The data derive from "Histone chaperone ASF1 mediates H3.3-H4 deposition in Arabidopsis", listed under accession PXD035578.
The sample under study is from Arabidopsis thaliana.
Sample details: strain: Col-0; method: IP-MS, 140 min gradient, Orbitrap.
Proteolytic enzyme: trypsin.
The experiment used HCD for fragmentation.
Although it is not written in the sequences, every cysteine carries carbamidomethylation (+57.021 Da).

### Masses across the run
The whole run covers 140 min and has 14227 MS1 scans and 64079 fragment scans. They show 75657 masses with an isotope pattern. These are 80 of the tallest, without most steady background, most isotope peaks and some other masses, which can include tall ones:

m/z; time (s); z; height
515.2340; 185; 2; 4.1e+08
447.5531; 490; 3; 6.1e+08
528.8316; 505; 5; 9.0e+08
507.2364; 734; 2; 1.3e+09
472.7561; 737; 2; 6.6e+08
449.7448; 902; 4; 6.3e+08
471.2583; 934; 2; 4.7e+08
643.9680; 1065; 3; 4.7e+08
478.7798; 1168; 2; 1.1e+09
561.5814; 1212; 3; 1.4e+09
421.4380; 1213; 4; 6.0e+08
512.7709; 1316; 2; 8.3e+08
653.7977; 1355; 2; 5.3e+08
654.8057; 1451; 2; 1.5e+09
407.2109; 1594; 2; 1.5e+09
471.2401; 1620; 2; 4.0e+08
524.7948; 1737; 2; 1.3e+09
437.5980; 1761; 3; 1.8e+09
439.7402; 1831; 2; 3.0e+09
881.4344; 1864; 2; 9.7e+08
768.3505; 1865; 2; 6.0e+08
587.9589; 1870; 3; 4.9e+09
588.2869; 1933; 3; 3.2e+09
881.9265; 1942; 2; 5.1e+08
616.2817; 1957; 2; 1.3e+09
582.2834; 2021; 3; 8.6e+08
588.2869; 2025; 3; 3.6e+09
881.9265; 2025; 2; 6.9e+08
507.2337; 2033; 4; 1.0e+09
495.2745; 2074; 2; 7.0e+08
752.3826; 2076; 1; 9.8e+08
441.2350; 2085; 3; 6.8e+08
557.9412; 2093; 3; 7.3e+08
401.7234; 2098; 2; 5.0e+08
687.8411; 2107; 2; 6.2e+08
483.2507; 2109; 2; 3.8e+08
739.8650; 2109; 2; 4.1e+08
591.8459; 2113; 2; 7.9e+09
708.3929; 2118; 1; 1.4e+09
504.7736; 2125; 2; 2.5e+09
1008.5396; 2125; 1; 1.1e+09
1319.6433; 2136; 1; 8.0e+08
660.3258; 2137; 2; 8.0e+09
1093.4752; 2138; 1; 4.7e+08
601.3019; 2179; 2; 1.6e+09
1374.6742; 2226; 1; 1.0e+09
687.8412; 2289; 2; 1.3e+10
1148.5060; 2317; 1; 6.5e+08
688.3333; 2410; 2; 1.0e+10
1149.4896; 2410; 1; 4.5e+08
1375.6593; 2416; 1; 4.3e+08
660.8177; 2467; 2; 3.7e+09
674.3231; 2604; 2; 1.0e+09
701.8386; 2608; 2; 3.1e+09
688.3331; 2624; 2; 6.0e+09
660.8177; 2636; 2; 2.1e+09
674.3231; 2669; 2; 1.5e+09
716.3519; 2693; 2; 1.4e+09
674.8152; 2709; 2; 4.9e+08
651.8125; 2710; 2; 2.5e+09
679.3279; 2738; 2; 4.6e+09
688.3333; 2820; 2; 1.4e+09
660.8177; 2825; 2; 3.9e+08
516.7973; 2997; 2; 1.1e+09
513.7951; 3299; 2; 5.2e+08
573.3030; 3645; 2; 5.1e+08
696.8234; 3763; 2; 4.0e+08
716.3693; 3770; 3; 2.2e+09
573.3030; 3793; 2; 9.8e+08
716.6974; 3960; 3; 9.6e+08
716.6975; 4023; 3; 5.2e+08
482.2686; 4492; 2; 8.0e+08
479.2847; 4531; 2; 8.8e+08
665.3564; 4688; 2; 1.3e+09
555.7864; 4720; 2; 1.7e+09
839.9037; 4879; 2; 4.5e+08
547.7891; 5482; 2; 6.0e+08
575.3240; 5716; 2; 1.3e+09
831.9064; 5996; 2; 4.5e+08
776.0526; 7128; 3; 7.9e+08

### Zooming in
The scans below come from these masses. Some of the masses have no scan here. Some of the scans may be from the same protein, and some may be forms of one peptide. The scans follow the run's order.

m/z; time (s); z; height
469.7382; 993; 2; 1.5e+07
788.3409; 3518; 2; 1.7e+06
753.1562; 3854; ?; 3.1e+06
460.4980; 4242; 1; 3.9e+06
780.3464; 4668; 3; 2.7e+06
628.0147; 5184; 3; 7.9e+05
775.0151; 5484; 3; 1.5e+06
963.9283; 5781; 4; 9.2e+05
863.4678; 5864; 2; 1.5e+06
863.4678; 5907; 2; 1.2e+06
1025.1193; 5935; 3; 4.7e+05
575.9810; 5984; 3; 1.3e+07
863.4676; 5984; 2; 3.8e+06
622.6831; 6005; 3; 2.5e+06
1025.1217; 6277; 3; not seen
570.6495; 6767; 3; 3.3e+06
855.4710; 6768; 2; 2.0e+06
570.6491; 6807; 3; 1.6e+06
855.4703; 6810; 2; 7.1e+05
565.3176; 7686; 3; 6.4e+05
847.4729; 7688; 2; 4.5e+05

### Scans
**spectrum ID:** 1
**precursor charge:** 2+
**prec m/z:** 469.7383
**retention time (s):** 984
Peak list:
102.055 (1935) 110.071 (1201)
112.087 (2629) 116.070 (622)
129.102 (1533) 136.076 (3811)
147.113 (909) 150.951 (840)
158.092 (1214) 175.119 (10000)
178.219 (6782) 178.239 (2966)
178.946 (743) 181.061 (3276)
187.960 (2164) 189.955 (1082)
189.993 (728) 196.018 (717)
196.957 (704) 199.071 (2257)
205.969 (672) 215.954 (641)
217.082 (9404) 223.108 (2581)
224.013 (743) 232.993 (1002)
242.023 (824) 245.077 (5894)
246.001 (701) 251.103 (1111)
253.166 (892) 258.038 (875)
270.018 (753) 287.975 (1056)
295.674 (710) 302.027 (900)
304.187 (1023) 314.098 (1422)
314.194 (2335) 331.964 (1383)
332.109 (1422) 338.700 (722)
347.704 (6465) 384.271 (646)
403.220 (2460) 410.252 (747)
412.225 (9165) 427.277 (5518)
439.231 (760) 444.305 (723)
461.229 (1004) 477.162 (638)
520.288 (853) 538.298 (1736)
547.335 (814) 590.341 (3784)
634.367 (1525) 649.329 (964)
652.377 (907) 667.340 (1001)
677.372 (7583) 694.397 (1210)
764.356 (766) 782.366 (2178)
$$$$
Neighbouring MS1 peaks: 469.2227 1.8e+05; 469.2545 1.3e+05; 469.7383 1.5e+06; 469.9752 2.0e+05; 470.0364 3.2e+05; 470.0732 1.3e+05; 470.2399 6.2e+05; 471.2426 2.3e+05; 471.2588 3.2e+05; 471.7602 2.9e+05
Ion assignments: 175.119 = y1; 444.305 = y3; 304.187 = y4++; 694.397 = y5; 347.704 = y5++; 412.225 = y6++; 245.077 = b2; 332.109 = b3; 764.356 = b6; 158.092 = y1-NH3; 314.194 = y2-NH3; 427.277 = y3-NH3; 590.341 = y4-NH3; 295.674 = y4-NH3++; 677.372 = y5-NH3; 338.700 = y5-H2O++; 403.220 = y6-H2O++; 314.098 = b3-H2O; 477.162 = b4-H2O; 217.082 = a2; 461.229 = precursor-NH3++; 223.108 = SY-CO internal; 251.103 = SY internal; 520.288 = SYLR internal; 102.055 = imm E; 112.087 = imm R-NH3; 136.076 = imm Y
Best hit: DESYLRR (99%)

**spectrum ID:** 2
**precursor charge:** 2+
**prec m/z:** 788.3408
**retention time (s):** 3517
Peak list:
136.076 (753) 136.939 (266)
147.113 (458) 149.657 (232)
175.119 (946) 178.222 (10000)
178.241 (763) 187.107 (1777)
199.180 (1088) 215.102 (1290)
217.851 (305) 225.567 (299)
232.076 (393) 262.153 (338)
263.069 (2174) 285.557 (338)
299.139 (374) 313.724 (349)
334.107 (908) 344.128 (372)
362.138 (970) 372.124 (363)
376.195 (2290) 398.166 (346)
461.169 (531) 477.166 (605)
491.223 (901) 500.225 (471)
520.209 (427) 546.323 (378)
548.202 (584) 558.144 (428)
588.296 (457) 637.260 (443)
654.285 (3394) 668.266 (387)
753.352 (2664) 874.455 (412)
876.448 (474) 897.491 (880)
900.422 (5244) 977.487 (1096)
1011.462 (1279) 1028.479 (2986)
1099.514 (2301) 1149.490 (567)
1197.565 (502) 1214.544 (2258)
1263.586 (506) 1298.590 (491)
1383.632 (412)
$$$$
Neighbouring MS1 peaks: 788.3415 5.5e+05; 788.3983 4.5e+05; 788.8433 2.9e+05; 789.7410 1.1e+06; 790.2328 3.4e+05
Ion assignments: 175.119 = y1; 262.153 = y2; 376.195 = y3; 491.223 = y4; 654.285 = y5; 753.352 = y6; 900.422 = y7; 1028.479 = y8; 1099.514 = y9; 1214.544 = y10; 215.102 = b2; 362.138 = b3; 477.166 = b4; 548.202 = b5; 637.260 = y5-NH3; 1011.462 = y8-NH3; 344.128 = b3-H2O; 187.107 = a2; 520.209 = a5; 263.069 = M(+15.99)D internal; 334.107 = M(+15.99)DA internal; 136.076 = imm Y
Best hit: DVM(+15.99)DAQFVYDNSR (99%)

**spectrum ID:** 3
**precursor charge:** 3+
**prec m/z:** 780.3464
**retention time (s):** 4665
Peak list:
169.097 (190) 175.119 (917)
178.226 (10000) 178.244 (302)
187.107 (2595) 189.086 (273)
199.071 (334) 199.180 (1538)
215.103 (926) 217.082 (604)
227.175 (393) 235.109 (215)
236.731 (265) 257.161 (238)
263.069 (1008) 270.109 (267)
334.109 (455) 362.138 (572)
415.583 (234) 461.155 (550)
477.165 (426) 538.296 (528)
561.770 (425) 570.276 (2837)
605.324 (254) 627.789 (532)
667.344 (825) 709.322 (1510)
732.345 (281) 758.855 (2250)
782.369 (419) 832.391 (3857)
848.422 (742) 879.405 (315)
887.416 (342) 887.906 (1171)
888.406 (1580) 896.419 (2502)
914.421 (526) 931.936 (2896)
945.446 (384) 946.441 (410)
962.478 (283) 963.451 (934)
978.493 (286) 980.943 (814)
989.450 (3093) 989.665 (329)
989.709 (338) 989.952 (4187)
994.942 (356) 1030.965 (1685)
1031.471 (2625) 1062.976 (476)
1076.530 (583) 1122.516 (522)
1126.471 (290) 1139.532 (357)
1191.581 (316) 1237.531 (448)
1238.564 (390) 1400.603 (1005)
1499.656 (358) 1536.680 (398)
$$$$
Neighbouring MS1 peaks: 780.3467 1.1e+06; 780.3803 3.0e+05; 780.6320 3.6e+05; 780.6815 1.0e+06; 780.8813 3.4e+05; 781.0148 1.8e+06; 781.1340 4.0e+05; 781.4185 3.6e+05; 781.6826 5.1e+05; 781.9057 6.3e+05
Relative to scan 2, this peptide measures about 763.35 Da heavier. Recurring here: scan 2's b2, b3, b4 and y1.
Ion assignments: 175.119 = y1; 538.296 = y4; 667.344 = y5; 782.369 = y6; 570.276 = y9++; 627.789 = y10++; 709.322 = y11++; 758.855 = y12++; 832.391 = y13++; 896.419 = y14++; 931.936 = y15++; 989.450 = y16++; 1062.976 = y17++; 215.103 = b2; 362.138 = b3; 477.165 = b4; 1122.516 = y9-NH3; 1400.603 = y11-NH3; 887.416 = y14-H2O++; 887.906 = y14-NH3++; 980.943 = y16-NH3++; 1030.965 = y17-CH4SO++; 187.107 = a2; 189.086 = ES-CO internal; 199.071 = ES-H2O internal; 217.082 = ES internal; 263.069 = M(+15.99)D internal; 334.109 = M(+15.99)DA internal; 888.406 = y14-NH3++ 13C; 989.952 = y16++ 13C; 1031.471 = y17-CH4SO++ 13C
Best hit: DVM(+15.99)DAQFVYDNSRDESYLR (99%)

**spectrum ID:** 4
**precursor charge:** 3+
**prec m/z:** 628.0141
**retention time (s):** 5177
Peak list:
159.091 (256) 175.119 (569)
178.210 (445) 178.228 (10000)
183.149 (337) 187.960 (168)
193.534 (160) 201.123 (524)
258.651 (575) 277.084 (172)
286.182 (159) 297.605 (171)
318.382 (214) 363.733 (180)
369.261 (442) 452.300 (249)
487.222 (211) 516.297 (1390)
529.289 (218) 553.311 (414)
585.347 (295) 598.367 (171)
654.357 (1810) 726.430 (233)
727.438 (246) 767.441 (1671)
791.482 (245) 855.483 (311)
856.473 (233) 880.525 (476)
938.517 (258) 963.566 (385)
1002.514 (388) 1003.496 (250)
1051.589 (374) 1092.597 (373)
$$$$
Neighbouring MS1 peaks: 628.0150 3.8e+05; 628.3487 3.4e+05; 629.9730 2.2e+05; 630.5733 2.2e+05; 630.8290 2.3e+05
Ion assignments: 175.119 = y1; 553.311 = y4; 654.357 = y5; 767.441 = y6; 880.525 = y7; 369.261 = b3; 516.297 = b4; 258.651 = b4++; 726.430 = b6; 855.483 = b7; 1002.514 = b8; 963.566 = y8-CH4SO; 452.300 = b4-CH4SO; 791.482 = b7-CH4SO; 938.517 = b8-CH4SO; 487.222 = M(+15.99)PLE internal
Best hit: RVIM(+15.99)PLEM(+15.99)ILTSYKR (99%)

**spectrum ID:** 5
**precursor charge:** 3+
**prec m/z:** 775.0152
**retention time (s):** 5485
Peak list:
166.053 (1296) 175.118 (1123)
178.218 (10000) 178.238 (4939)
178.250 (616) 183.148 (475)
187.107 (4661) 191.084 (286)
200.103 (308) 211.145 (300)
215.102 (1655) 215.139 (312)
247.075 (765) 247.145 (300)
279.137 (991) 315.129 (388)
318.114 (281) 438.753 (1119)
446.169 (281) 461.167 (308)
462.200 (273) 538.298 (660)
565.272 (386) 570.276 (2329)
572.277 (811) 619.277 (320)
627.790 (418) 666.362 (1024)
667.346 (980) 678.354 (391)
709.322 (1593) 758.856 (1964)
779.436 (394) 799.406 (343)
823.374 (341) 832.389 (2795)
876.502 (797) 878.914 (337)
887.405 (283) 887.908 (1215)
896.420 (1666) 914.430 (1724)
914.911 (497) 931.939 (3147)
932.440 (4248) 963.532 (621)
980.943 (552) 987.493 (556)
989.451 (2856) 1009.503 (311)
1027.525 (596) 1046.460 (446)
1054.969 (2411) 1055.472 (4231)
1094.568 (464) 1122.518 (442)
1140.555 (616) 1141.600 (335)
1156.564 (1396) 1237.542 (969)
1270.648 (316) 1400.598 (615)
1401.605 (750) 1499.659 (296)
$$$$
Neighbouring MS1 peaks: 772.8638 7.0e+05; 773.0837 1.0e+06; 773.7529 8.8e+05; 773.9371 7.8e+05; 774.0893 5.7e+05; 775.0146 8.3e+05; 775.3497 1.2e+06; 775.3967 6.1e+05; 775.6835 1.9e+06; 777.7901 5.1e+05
Relative to scan 3, this peptide measures about 15.99 Da lighter. Recurring here: that scan's y9++, y10++, y11++, y12++, y13++, y14++, y15++ and y16++. Shifted by that mass, divided by the ion's charge: that scan's b4 to 461.167, y17++ to 1054.969.
Ion assignments: 175.118 = y1; 538.298 = y4; 667.346 = y5; 570.276 = y9++; 627.790 = y10++; 709.322 = y11++; 758.856 = y12++; 832.389 = y13++; 896.420 = y14++; 931.939 = y15++; 989.451 = y16++; 1054.969 = y17++; 215.102 = b2; 461.167 = b4; 1122.518 = y9-NH3; 1237.542 = y10-NH3; 619.277 = y10-NH3++; 1400.598 = y11-NH3; 887.908 = y14-NH3++; 980.943 = y16-NH3++; 1046.460 = y17-NH3++; 187.107 = a2; 200.103 = AQ internal; 247.075 = MD internal; 247.145 = FV internal; 315.129 = DAQ internal; 318.114 = MDA internal; 446.169 = MDAQ internal; 462.200 = DAQF internal; 932.440 = y15++ 13C; 1055.472 = y17++ 13C; 1401.605 = y11-NH3 13C
Best hit: DVMDAQFVYDNSRDESYLR (99%)

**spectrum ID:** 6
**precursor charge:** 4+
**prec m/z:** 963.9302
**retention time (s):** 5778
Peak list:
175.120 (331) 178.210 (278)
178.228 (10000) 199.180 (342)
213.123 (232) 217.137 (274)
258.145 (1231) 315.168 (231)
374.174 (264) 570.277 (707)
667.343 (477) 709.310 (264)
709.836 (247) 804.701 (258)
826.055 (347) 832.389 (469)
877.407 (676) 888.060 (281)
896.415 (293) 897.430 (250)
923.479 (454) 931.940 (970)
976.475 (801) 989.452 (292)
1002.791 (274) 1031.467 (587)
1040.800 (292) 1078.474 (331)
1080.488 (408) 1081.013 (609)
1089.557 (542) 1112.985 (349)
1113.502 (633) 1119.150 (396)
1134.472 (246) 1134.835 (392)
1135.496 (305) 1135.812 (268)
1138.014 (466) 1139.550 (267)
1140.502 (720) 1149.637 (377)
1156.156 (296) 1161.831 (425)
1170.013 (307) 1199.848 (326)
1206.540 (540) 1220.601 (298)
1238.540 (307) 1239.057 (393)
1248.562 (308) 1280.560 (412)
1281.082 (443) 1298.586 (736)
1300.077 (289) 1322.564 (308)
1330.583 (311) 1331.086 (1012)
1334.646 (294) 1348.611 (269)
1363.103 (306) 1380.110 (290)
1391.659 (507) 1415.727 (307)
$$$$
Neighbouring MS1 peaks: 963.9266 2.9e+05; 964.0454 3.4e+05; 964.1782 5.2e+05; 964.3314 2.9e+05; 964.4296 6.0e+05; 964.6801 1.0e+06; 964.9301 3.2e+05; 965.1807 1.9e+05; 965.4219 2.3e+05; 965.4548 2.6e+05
Ion assignments: 175.120 = y1; 667.343 = y5; 1139.550 = y9; 570.277 = y9++; 709.310 = y11++; 832.389 = y13++; 896.415 = y14++; 931.940 = y15++; 989.452 = y16++; 1170.013 = y19++; 1238.540 = y20++; 258.145 = b3; 1300.077 = b23++; 1134.835 = b30+++; 1138.014 = y19-CH4SO++
Best hit: SGILGENNNM(+15.99)VTMHDVM(+15.99)DAQFVYDNSRDESYLR (50%) / SGILGENNNMVTM(+15.99)HDVM(+15.99)DAQFVYDNSRDESYLR (40%)

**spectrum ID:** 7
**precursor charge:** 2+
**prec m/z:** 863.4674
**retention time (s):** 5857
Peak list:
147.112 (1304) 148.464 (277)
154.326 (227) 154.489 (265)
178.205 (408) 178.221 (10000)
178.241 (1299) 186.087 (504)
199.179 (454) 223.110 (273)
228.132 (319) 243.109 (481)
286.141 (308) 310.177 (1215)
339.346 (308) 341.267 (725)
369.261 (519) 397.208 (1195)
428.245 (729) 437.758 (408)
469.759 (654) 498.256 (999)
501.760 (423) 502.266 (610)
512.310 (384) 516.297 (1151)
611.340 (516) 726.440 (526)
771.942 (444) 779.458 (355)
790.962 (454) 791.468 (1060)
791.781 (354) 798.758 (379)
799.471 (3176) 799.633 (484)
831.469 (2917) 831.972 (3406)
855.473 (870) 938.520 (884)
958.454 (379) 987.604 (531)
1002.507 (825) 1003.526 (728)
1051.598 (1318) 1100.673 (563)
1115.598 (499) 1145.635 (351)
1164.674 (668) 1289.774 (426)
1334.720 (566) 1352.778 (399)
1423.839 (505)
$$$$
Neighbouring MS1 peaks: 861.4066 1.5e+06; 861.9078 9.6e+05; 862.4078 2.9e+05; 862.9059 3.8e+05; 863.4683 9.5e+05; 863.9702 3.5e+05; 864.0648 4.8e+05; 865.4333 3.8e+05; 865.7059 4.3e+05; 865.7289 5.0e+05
Relative to scan 4, the neutral mass is about 156.10 Da lighter. Recurring here: scan 4's b3, b4, b6, b7 and b8. Shifted by that mass: that scan's y4 to 397.208 (y3 here), y5 to 498.256 (y4 here), y6 to 611.340 (y5 here).
Ion assignments: 147.112 = y1; 310.177 = y2; 397.208 = y3; 498.256 = y4; 611.340 = y5; 369.261 = b3; 516.297 = b4; 726.440 = b6; 855.473 = b7; 428.245 = b7++; 1002.507 = b8; 501.760 = b8++; 1115.598 = b9; 938.520 = b8-CH4SO; 1051.598 = b9-CH4SO; 1164.674 = b10-CH4SO; 341.267 = a3; 831.469 = precursor-CH4SO++; 831.972 = precursor-CH4SO++ 13C
Best hit: RVIM(+15.99)PLEM(+15.99)ILTSYK (99%)

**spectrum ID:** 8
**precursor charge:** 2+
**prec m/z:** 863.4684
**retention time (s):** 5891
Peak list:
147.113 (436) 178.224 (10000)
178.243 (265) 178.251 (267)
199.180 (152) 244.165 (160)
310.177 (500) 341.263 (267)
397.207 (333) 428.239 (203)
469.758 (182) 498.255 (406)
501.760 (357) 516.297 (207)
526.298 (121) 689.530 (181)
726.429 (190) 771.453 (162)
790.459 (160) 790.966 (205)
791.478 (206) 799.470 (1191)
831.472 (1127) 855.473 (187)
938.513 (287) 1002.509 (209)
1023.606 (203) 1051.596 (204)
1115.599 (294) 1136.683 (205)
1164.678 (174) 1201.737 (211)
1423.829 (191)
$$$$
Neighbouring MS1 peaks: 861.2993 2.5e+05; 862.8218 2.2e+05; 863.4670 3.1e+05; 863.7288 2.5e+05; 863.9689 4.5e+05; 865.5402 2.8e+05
Same precursor as scan 7. Recurring here: that scan's b7++, b8, b8++, b9, y1, y2, y3 and y4.
Ion assignments: 147.113 = y1; 310.177 = y2; 397.207 = y3; 498.255 = y4; 516.297 = b4; 726.429 = b6; 855.473 = b7; 428.239 = b7++; 1002.509 = b8; 501.760 = b8++; 1115.599 = b9; 791.478 = b7-CH4SO; 938.513 = b8-CH4SO; 1051.596 = b9-CH4SO; 1164.678 = b10-CH4SO; 341.263 = a3; 831.472 = precursor-CH4SO++
Best hit: RVIM(+15.99)PLEM(+15.99)ILTSYK (99%)

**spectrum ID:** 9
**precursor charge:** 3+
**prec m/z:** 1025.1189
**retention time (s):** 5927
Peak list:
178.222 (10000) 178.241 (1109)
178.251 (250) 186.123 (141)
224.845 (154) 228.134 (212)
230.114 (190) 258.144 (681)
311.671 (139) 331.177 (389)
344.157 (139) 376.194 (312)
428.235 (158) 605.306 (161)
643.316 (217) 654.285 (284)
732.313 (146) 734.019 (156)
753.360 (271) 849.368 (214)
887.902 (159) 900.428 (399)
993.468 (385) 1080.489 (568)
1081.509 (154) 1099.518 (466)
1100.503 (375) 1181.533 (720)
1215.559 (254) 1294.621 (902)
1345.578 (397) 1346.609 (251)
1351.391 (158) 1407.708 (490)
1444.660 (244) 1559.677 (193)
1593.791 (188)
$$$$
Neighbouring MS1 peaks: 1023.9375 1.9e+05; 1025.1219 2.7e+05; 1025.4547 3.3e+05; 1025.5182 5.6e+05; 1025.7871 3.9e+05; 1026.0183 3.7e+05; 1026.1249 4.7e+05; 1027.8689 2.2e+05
Ion assignments: 376.194 = y3; 654.285 = y5; 753.360 = y6; 900.428 = y7; 1099.518 = y9; 1345.578 = y11; 1444.660 = y12; 1559.677 = y13; 258.144 = b3; 1081.509 = y9-H2O
Best hit: SGILGENNNM(+15.99)VTMHDVMDAQFVYDNSR (45%) / SGILGENNNMVTM(+15.99)HDVMDAQFVYDNSR (40%)

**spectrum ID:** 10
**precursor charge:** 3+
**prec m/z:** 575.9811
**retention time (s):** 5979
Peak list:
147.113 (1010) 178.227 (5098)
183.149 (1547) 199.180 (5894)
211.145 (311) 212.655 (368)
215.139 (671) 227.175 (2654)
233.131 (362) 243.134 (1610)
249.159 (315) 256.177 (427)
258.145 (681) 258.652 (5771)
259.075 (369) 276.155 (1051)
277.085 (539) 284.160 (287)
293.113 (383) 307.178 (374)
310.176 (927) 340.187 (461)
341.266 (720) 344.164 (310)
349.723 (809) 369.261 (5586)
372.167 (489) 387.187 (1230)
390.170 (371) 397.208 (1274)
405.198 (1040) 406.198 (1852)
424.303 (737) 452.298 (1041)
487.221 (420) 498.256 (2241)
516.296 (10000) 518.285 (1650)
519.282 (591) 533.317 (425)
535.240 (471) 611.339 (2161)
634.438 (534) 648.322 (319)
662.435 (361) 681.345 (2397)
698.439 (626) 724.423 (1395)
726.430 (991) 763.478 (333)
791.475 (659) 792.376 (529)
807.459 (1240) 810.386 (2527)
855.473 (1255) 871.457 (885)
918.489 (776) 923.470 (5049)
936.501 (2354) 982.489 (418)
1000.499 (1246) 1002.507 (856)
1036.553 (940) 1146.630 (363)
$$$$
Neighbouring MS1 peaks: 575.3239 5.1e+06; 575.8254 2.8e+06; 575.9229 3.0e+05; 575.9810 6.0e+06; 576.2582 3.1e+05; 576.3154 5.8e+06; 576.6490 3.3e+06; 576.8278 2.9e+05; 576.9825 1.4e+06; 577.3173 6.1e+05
The same neutral mass as scan 8, in a different charge state. The peaks in common include scan 8's b4, b6, b7, b8, y1, y2, y3 and y4.
Ion assignments: 147.113 = y1; 310.176 = y2; 397.208 = y3; 498.256 = y4; 611.339 = y5; 724.423 = y6; 871.457 = y7; 1000.499 = y8; 256.177 = b2; 369.261 = b3; 516.296 = b4; 258.652 = b4++; 307.178 = b5++; 726.430 = b6; 855.473 = b7; 1002.507 = b8; 807.459 = y7-CH4SO; 936.501 = y8-CH4SO; 982.489 = y8-H2O; 452.298 = b4-CH4SO; 662.435 = b6-CH4SO; 791.475 = b7-CH4SO; 341.266 = a3; 698.439 = a6; 183.149 = PL-CO internal; 211.145 = PL internal; 215.139 = LT internal; 243.134 = LE internal; 259.075 = EM(+15.99)-H2O internal; 277.085 = EM(+15.99) internal; 340.187 = PLE internal; 390.170 = LEM(+15.99) internal; 487.221 = M(+15.99)PLE internal
Best hit: RVIM(+15.99)PLEM(+15.99)ILTSYK (99%)
Probably co-isolated: LLLEYLEEK, 2+, precursor 575.32. Ions: 227.175 = b2; 276.155 = y2; 405.198 = y3; 518.285 = y4; 681.345 = y5; 810.386 = y6; 923.470 = y7; 1036.553 = y8

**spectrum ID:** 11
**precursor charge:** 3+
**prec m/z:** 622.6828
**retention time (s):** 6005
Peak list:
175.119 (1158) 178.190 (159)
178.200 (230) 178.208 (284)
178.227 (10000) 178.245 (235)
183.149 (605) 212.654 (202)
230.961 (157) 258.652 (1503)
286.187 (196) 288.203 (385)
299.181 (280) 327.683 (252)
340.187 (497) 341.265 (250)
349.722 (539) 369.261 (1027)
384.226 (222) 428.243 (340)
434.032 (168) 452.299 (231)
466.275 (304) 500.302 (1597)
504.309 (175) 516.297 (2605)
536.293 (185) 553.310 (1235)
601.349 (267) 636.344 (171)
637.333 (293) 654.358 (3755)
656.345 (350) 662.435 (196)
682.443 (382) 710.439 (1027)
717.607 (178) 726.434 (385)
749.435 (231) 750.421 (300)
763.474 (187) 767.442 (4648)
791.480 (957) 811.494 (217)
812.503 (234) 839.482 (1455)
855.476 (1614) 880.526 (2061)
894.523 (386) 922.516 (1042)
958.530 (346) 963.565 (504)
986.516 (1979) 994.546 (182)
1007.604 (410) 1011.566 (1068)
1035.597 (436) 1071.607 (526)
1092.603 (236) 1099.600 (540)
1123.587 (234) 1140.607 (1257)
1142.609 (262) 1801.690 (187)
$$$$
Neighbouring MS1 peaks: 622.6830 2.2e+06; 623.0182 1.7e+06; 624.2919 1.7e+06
Against scan 4, this peptide measures about 15.99 Da lighter. Recurring here: scan 4's b4++, b6, b7, y1, y4, y5, y6 and y7. Moved by the same mass: that scan's b8 to 986.516.
Ion assignments: 175.119 = y1; 466.275 = y3; 553.310 = y4; 654.358 = y5; 327.683 = y5++; 767.442 = y6; 384.226 = y6++; 880.526 = y7; 1011.566 = y8; 1140.607 = y9; 369.261 = b3; 516.297 = b4; 258.652 = b4++; 726.434 = b6; 855.476 = b7; 428.243 = b7++; 986.516 = b8; 1099.600 = b9; 286.187 = y2-NH3; 636.344 = y5-H2O; 637.333 = y5-NH3; 749.435 = y6-H2O; 750.421 = y6-NH3; 994.546 = y8-NH3; 1123.587 = y9-NH3; 452.299 = b4-CH4SO; 662.435 = b6-CH4SO; 791.480 = b7-CH4SO; 922.516 = b8-CH4SO; 1035.597 = b9-CH4SO; 341.265 = a3; 1071.607 = a9; 601.349 = precursor-CH4SO+++; 340.187 = PLE internal
Best hit: RVIM(+15.99)PLEMILTSYKR (99%)

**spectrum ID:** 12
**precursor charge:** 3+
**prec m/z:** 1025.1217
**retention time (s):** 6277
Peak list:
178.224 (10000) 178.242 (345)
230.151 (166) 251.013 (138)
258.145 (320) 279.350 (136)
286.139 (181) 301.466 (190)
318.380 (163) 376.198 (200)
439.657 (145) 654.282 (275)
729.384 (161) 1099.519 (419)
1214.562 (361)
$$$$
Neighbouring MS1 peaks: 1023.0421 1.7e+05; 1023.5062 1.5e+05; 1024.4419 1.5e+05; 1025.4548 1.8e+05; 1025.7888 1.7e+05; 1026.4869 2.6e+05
Ion assignments: 376.198 = y3; 654.282 = y5; 1099.519 = y9; 1214.562 = y10; 258.145 = b3; 230.151 = a3
Best hit: SGILGENNNM(+15.99)VTMHDVMDAQFVYDNSR (20%) / SGILGENNNMVTM(+15.99)HDVMDAQFVYDNSR (20%) / SGILGENNNMVTMHDVM(+15.99)DAQFVYDNSR (20%)

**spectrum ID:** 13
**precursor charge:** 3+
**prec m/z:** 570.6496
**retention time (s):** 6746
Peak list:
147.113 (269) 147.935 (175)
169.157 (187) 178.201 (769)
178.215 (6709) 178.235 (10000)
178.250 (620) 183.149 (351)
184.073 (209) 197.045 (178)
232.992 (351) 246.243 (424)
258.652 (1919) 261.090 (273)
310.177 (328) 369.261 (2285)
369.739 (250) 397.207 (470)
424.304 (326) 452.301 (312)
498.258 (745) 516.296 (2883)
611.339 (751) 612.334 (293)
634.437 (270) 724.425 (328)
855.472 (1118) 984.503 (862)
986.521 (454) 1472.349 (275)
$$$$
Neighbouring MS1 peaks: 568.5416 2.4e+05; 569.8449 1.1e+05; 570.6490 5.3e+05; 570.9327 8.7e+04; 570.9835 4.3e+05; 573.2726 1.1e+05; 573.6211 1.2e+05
Relative to scan 7, this peptide measures about 15.99 Da lighter. Shared peaks include that scan's b3, b4, b7, y1, y2, y3, y4 and y5. Moved by the same mass: that scan's b8 to 986.521.
Ion assignments: 147.113 = y1; 310.177 = y2; 397.207 = y3; 498.258 = y4; 611.339 = y5; 724.425 = y6; 984.503 = y8; 369.261 = b3; 516.296 = b4; 258.652 = b4++; 855.472 = b7; 986.521 = b8; 452.301 = b4-CH4SO
Best hit: RVIM(+15.99)PLEMILTSYK (99%)

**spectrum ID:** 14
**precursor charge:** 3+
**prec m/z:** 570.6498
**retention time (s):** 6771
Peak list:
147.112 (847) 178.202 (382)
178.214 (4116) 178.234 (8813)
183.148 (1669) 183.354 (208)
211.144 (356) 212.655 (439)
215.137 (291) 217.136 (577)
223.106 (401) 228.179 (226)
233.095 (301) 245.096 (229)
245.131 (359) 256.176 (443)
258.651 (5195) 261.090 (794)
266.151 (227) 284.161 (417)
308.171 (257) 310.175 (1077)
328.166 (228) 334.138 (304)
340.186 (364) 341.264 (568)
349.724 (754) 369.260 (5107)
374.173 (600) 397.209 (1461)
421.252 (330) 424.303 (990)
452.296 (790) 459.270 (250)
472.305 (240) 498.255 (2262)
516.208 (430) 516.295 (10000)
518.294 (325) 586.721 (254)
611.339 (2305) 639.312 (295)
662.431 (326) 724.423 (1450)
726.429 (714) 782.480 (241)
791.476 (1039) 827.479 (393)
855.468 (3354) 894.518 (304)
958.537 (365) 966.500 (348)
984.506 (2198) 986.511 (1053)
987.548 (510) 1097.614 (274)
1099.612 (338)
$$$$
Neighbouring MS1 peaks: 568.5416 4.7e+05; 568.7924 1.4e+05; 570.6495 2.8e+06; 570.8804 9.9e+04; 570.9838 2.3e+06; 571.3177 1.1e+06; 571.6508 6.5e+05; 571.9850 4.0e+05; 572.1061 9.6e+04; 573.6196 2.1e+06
Same precursor as scan 13 and at about the same time. The peaks in common include scan 13's b8, y1, y2, y3, y4, y5, y6 and y8.
Ion assignments: 147.112 = y1; 310.175 = y2; 397.209 = y3; 498.255 = y4; 611.339 = y5; 724.423 = y6; 984.506 = y8; 256.176 = b2; 369.260 = b3; 516.295 = b4; 258.651 = b4++; 726.429 = b6; 855.468 = b7; 986.511 = b8; 966.500 = y8-H2O; 452.296 = b4-CH4SO; 662.431 = b6-CH4SO; 791.476 = b7-CH4SO; 228.179 = a2; 341.264 = a3; 827.479 = a7; 183.148 = PL-CO internal; 211.144 = PL internal; 215.137 = LT internal; 217.136 = MI-CO internal; 233.095 = EM-CO internal; 245.096 = M(+15.99)P internal; 245.131 = MI internal; 261.090 = EM internal; 340.186 = PLE internal; 374.173 = LEM internal
Best hit: RVIM(+15.99)PLEMILTSYK (99%)

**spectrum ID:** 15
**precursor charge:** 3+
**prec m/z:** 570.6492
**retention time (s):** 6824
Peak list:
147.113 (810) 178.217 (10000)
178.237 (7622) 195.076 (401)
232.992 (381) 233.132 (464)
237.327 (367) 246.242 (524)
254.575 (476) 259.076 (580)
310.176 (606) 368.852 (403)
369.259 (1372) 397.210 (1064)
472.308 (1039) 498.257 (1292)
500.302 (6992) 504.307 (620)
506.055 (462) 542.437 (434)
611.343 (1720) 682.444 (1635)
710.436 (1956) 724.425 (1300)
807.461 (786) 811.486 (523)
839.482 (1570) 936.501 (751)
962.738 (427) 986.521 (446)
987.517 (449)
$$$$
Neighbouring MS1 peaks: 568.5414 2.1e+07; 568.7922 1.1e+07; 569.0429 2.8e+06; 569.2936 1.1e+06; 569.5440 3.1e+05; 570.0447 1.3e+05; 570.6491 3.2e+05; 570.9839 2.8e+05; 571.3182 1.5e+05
Same precursor as scan 13. A modification may sit on another residue here, which would move the fragments between the two sites. The peaks in common include that scan's b3, b8, y1, y2, y3, y4, y5 and y6.
Ion assignments: 147.113 = y1; 310.176 = y2; 397.210 = y3; 498.257 = y4; 611.343 = y5; 724.425 = y6; 369.259 = b3; 500.302 = b4; 710.436 = b6; 839.482 = b7; 986.521 = b8; 807.461 = y7-CH4SO; 936.501 = y8-CH4SO; 472.308 = a4; 682.444 = a6; 811.486 = a7; 987.517 = b8 13C
Best hit: RVIMPLEM(+15.99)ILTSYK (99%)

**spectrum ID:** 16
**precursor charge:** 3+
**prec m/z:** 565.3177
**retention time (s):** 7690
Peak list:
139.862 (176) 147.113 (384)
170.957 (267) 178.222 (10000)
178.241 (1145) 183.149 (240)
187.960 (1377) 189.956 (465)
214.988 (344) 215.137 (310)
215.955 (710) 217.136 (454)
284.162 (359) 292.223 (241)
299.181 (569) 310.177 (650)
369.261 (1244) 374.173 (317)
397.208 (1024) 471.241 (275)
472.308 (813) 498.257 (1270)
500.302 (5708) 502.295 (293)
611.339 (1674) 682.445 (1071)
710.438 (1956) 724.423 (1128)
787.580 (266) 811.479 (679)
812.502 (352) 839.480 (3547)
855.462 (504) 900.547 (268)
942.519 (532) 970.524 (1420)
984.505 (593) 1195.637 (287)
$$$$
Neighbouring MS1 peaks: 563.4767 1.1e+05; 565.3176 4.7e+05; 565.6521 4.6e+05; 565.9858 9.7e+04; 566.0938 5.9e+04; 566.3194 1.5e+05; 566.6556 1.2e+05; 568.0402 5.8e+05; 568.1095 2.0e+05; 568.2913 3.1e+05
Compared with scan 15, the neutral mass is about 15.99 Da lighter. The peaks in common include that scan's b6, b7, y1, y2, y3, y4, y5 and y6. Shifted by that mass: scan 15's b8 to 970.524.
Ion assignments: 147.113 = y1; 310.177 = y2; 397.208 = y3; 498.257 = y4; 611.339 = y5; 724.423 = y6; 855.462 = y7; 984.505 = y8; 369.261 = b3; 500.302 = b4; 299.181 = b5++; 710.438 = b6; 839.480 = b7; 970.524 = b8; 472.308 = a4; 682.445 = a6; 215.137 = LT internal; 374.173 = LEM internal
Best hit: RVIMPLEMILTSYK (99%)

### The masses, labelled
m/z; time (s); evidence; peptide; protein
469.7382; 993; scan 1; DESYLRR; CBF5
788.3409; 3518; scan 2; DVM(+15.99)DAQFVYDNSR; CBF5
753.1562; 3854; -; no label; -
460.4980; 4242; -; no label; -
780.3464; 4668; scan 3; DVM(+15.99)DAQFVYDNSRDESYLR; CBF5
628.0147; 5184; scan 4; RVIM(+15.99)PLEM(+15.99)ILTSYKR; CBF5
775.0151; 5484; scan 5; DVMDAQFVYDNSRDESYLR; CBF5
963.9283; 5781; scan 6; SGILGENNNM(+15.99)VTMHDVM(+15.99)DAQFVYDNSRDESYLR (site uncertain); CBF5
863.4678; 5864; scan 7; RVIM(+15.99)PLEM(+15.99)ILTSYK; CBF5
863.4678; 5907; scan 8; RVIM(+15.99)PLEM(+15.99)ILTSYK; CBF5
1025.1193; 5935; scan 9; SGILGENNNM(+15.99)VTMHDVMDAQFVYDNSR (site uncertain); CBF5
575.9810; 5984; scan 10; RVIM(+15.99)PLEM(+15.99)ILTSYK; CBF5
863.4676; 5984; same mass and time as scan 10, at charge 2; RVIM(+15.99)PLEM(+15.99)ILTSYK; CBF5
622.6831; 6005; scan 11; RVIM(+15.99)PLEMILTSYKR; CBF5
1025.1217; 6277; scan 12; SGILGENNNM(+15.99)VTMHDVMDAQFVYDNSR (only a guess); CBF5, if the peptide is right
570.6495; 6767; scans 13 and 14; RVIM(+15.99)PLEMILTSYK; CBF5
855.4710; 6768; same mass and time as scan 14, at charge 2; RVIM(+15.99)PLEMILTSYK; CBF5
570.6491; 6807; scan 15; RVIMPLEM(+15.99)ILTSYK; CBF5
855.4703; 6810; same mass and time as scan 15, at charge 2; RVIMPLEM(+15.99)ILTSYK; CBF5
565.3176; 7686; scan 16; RVIMPLEMILTSYK; CBF5
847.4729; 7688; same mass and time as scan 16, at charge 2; RVIMPLEMILTSYK; CBF5

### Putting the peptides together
- Scans 1, 2, 3, 4, 5, 6, 7, 8, 9, 10, 11, 13, 14, 15 and 16: 7 peptides of H/ACA ribonucleoprotein complex subunit 4 (CBF5, Q9LD90). These scans cover residues 242-289 of its 565 residues. Scan 12 may belong here too.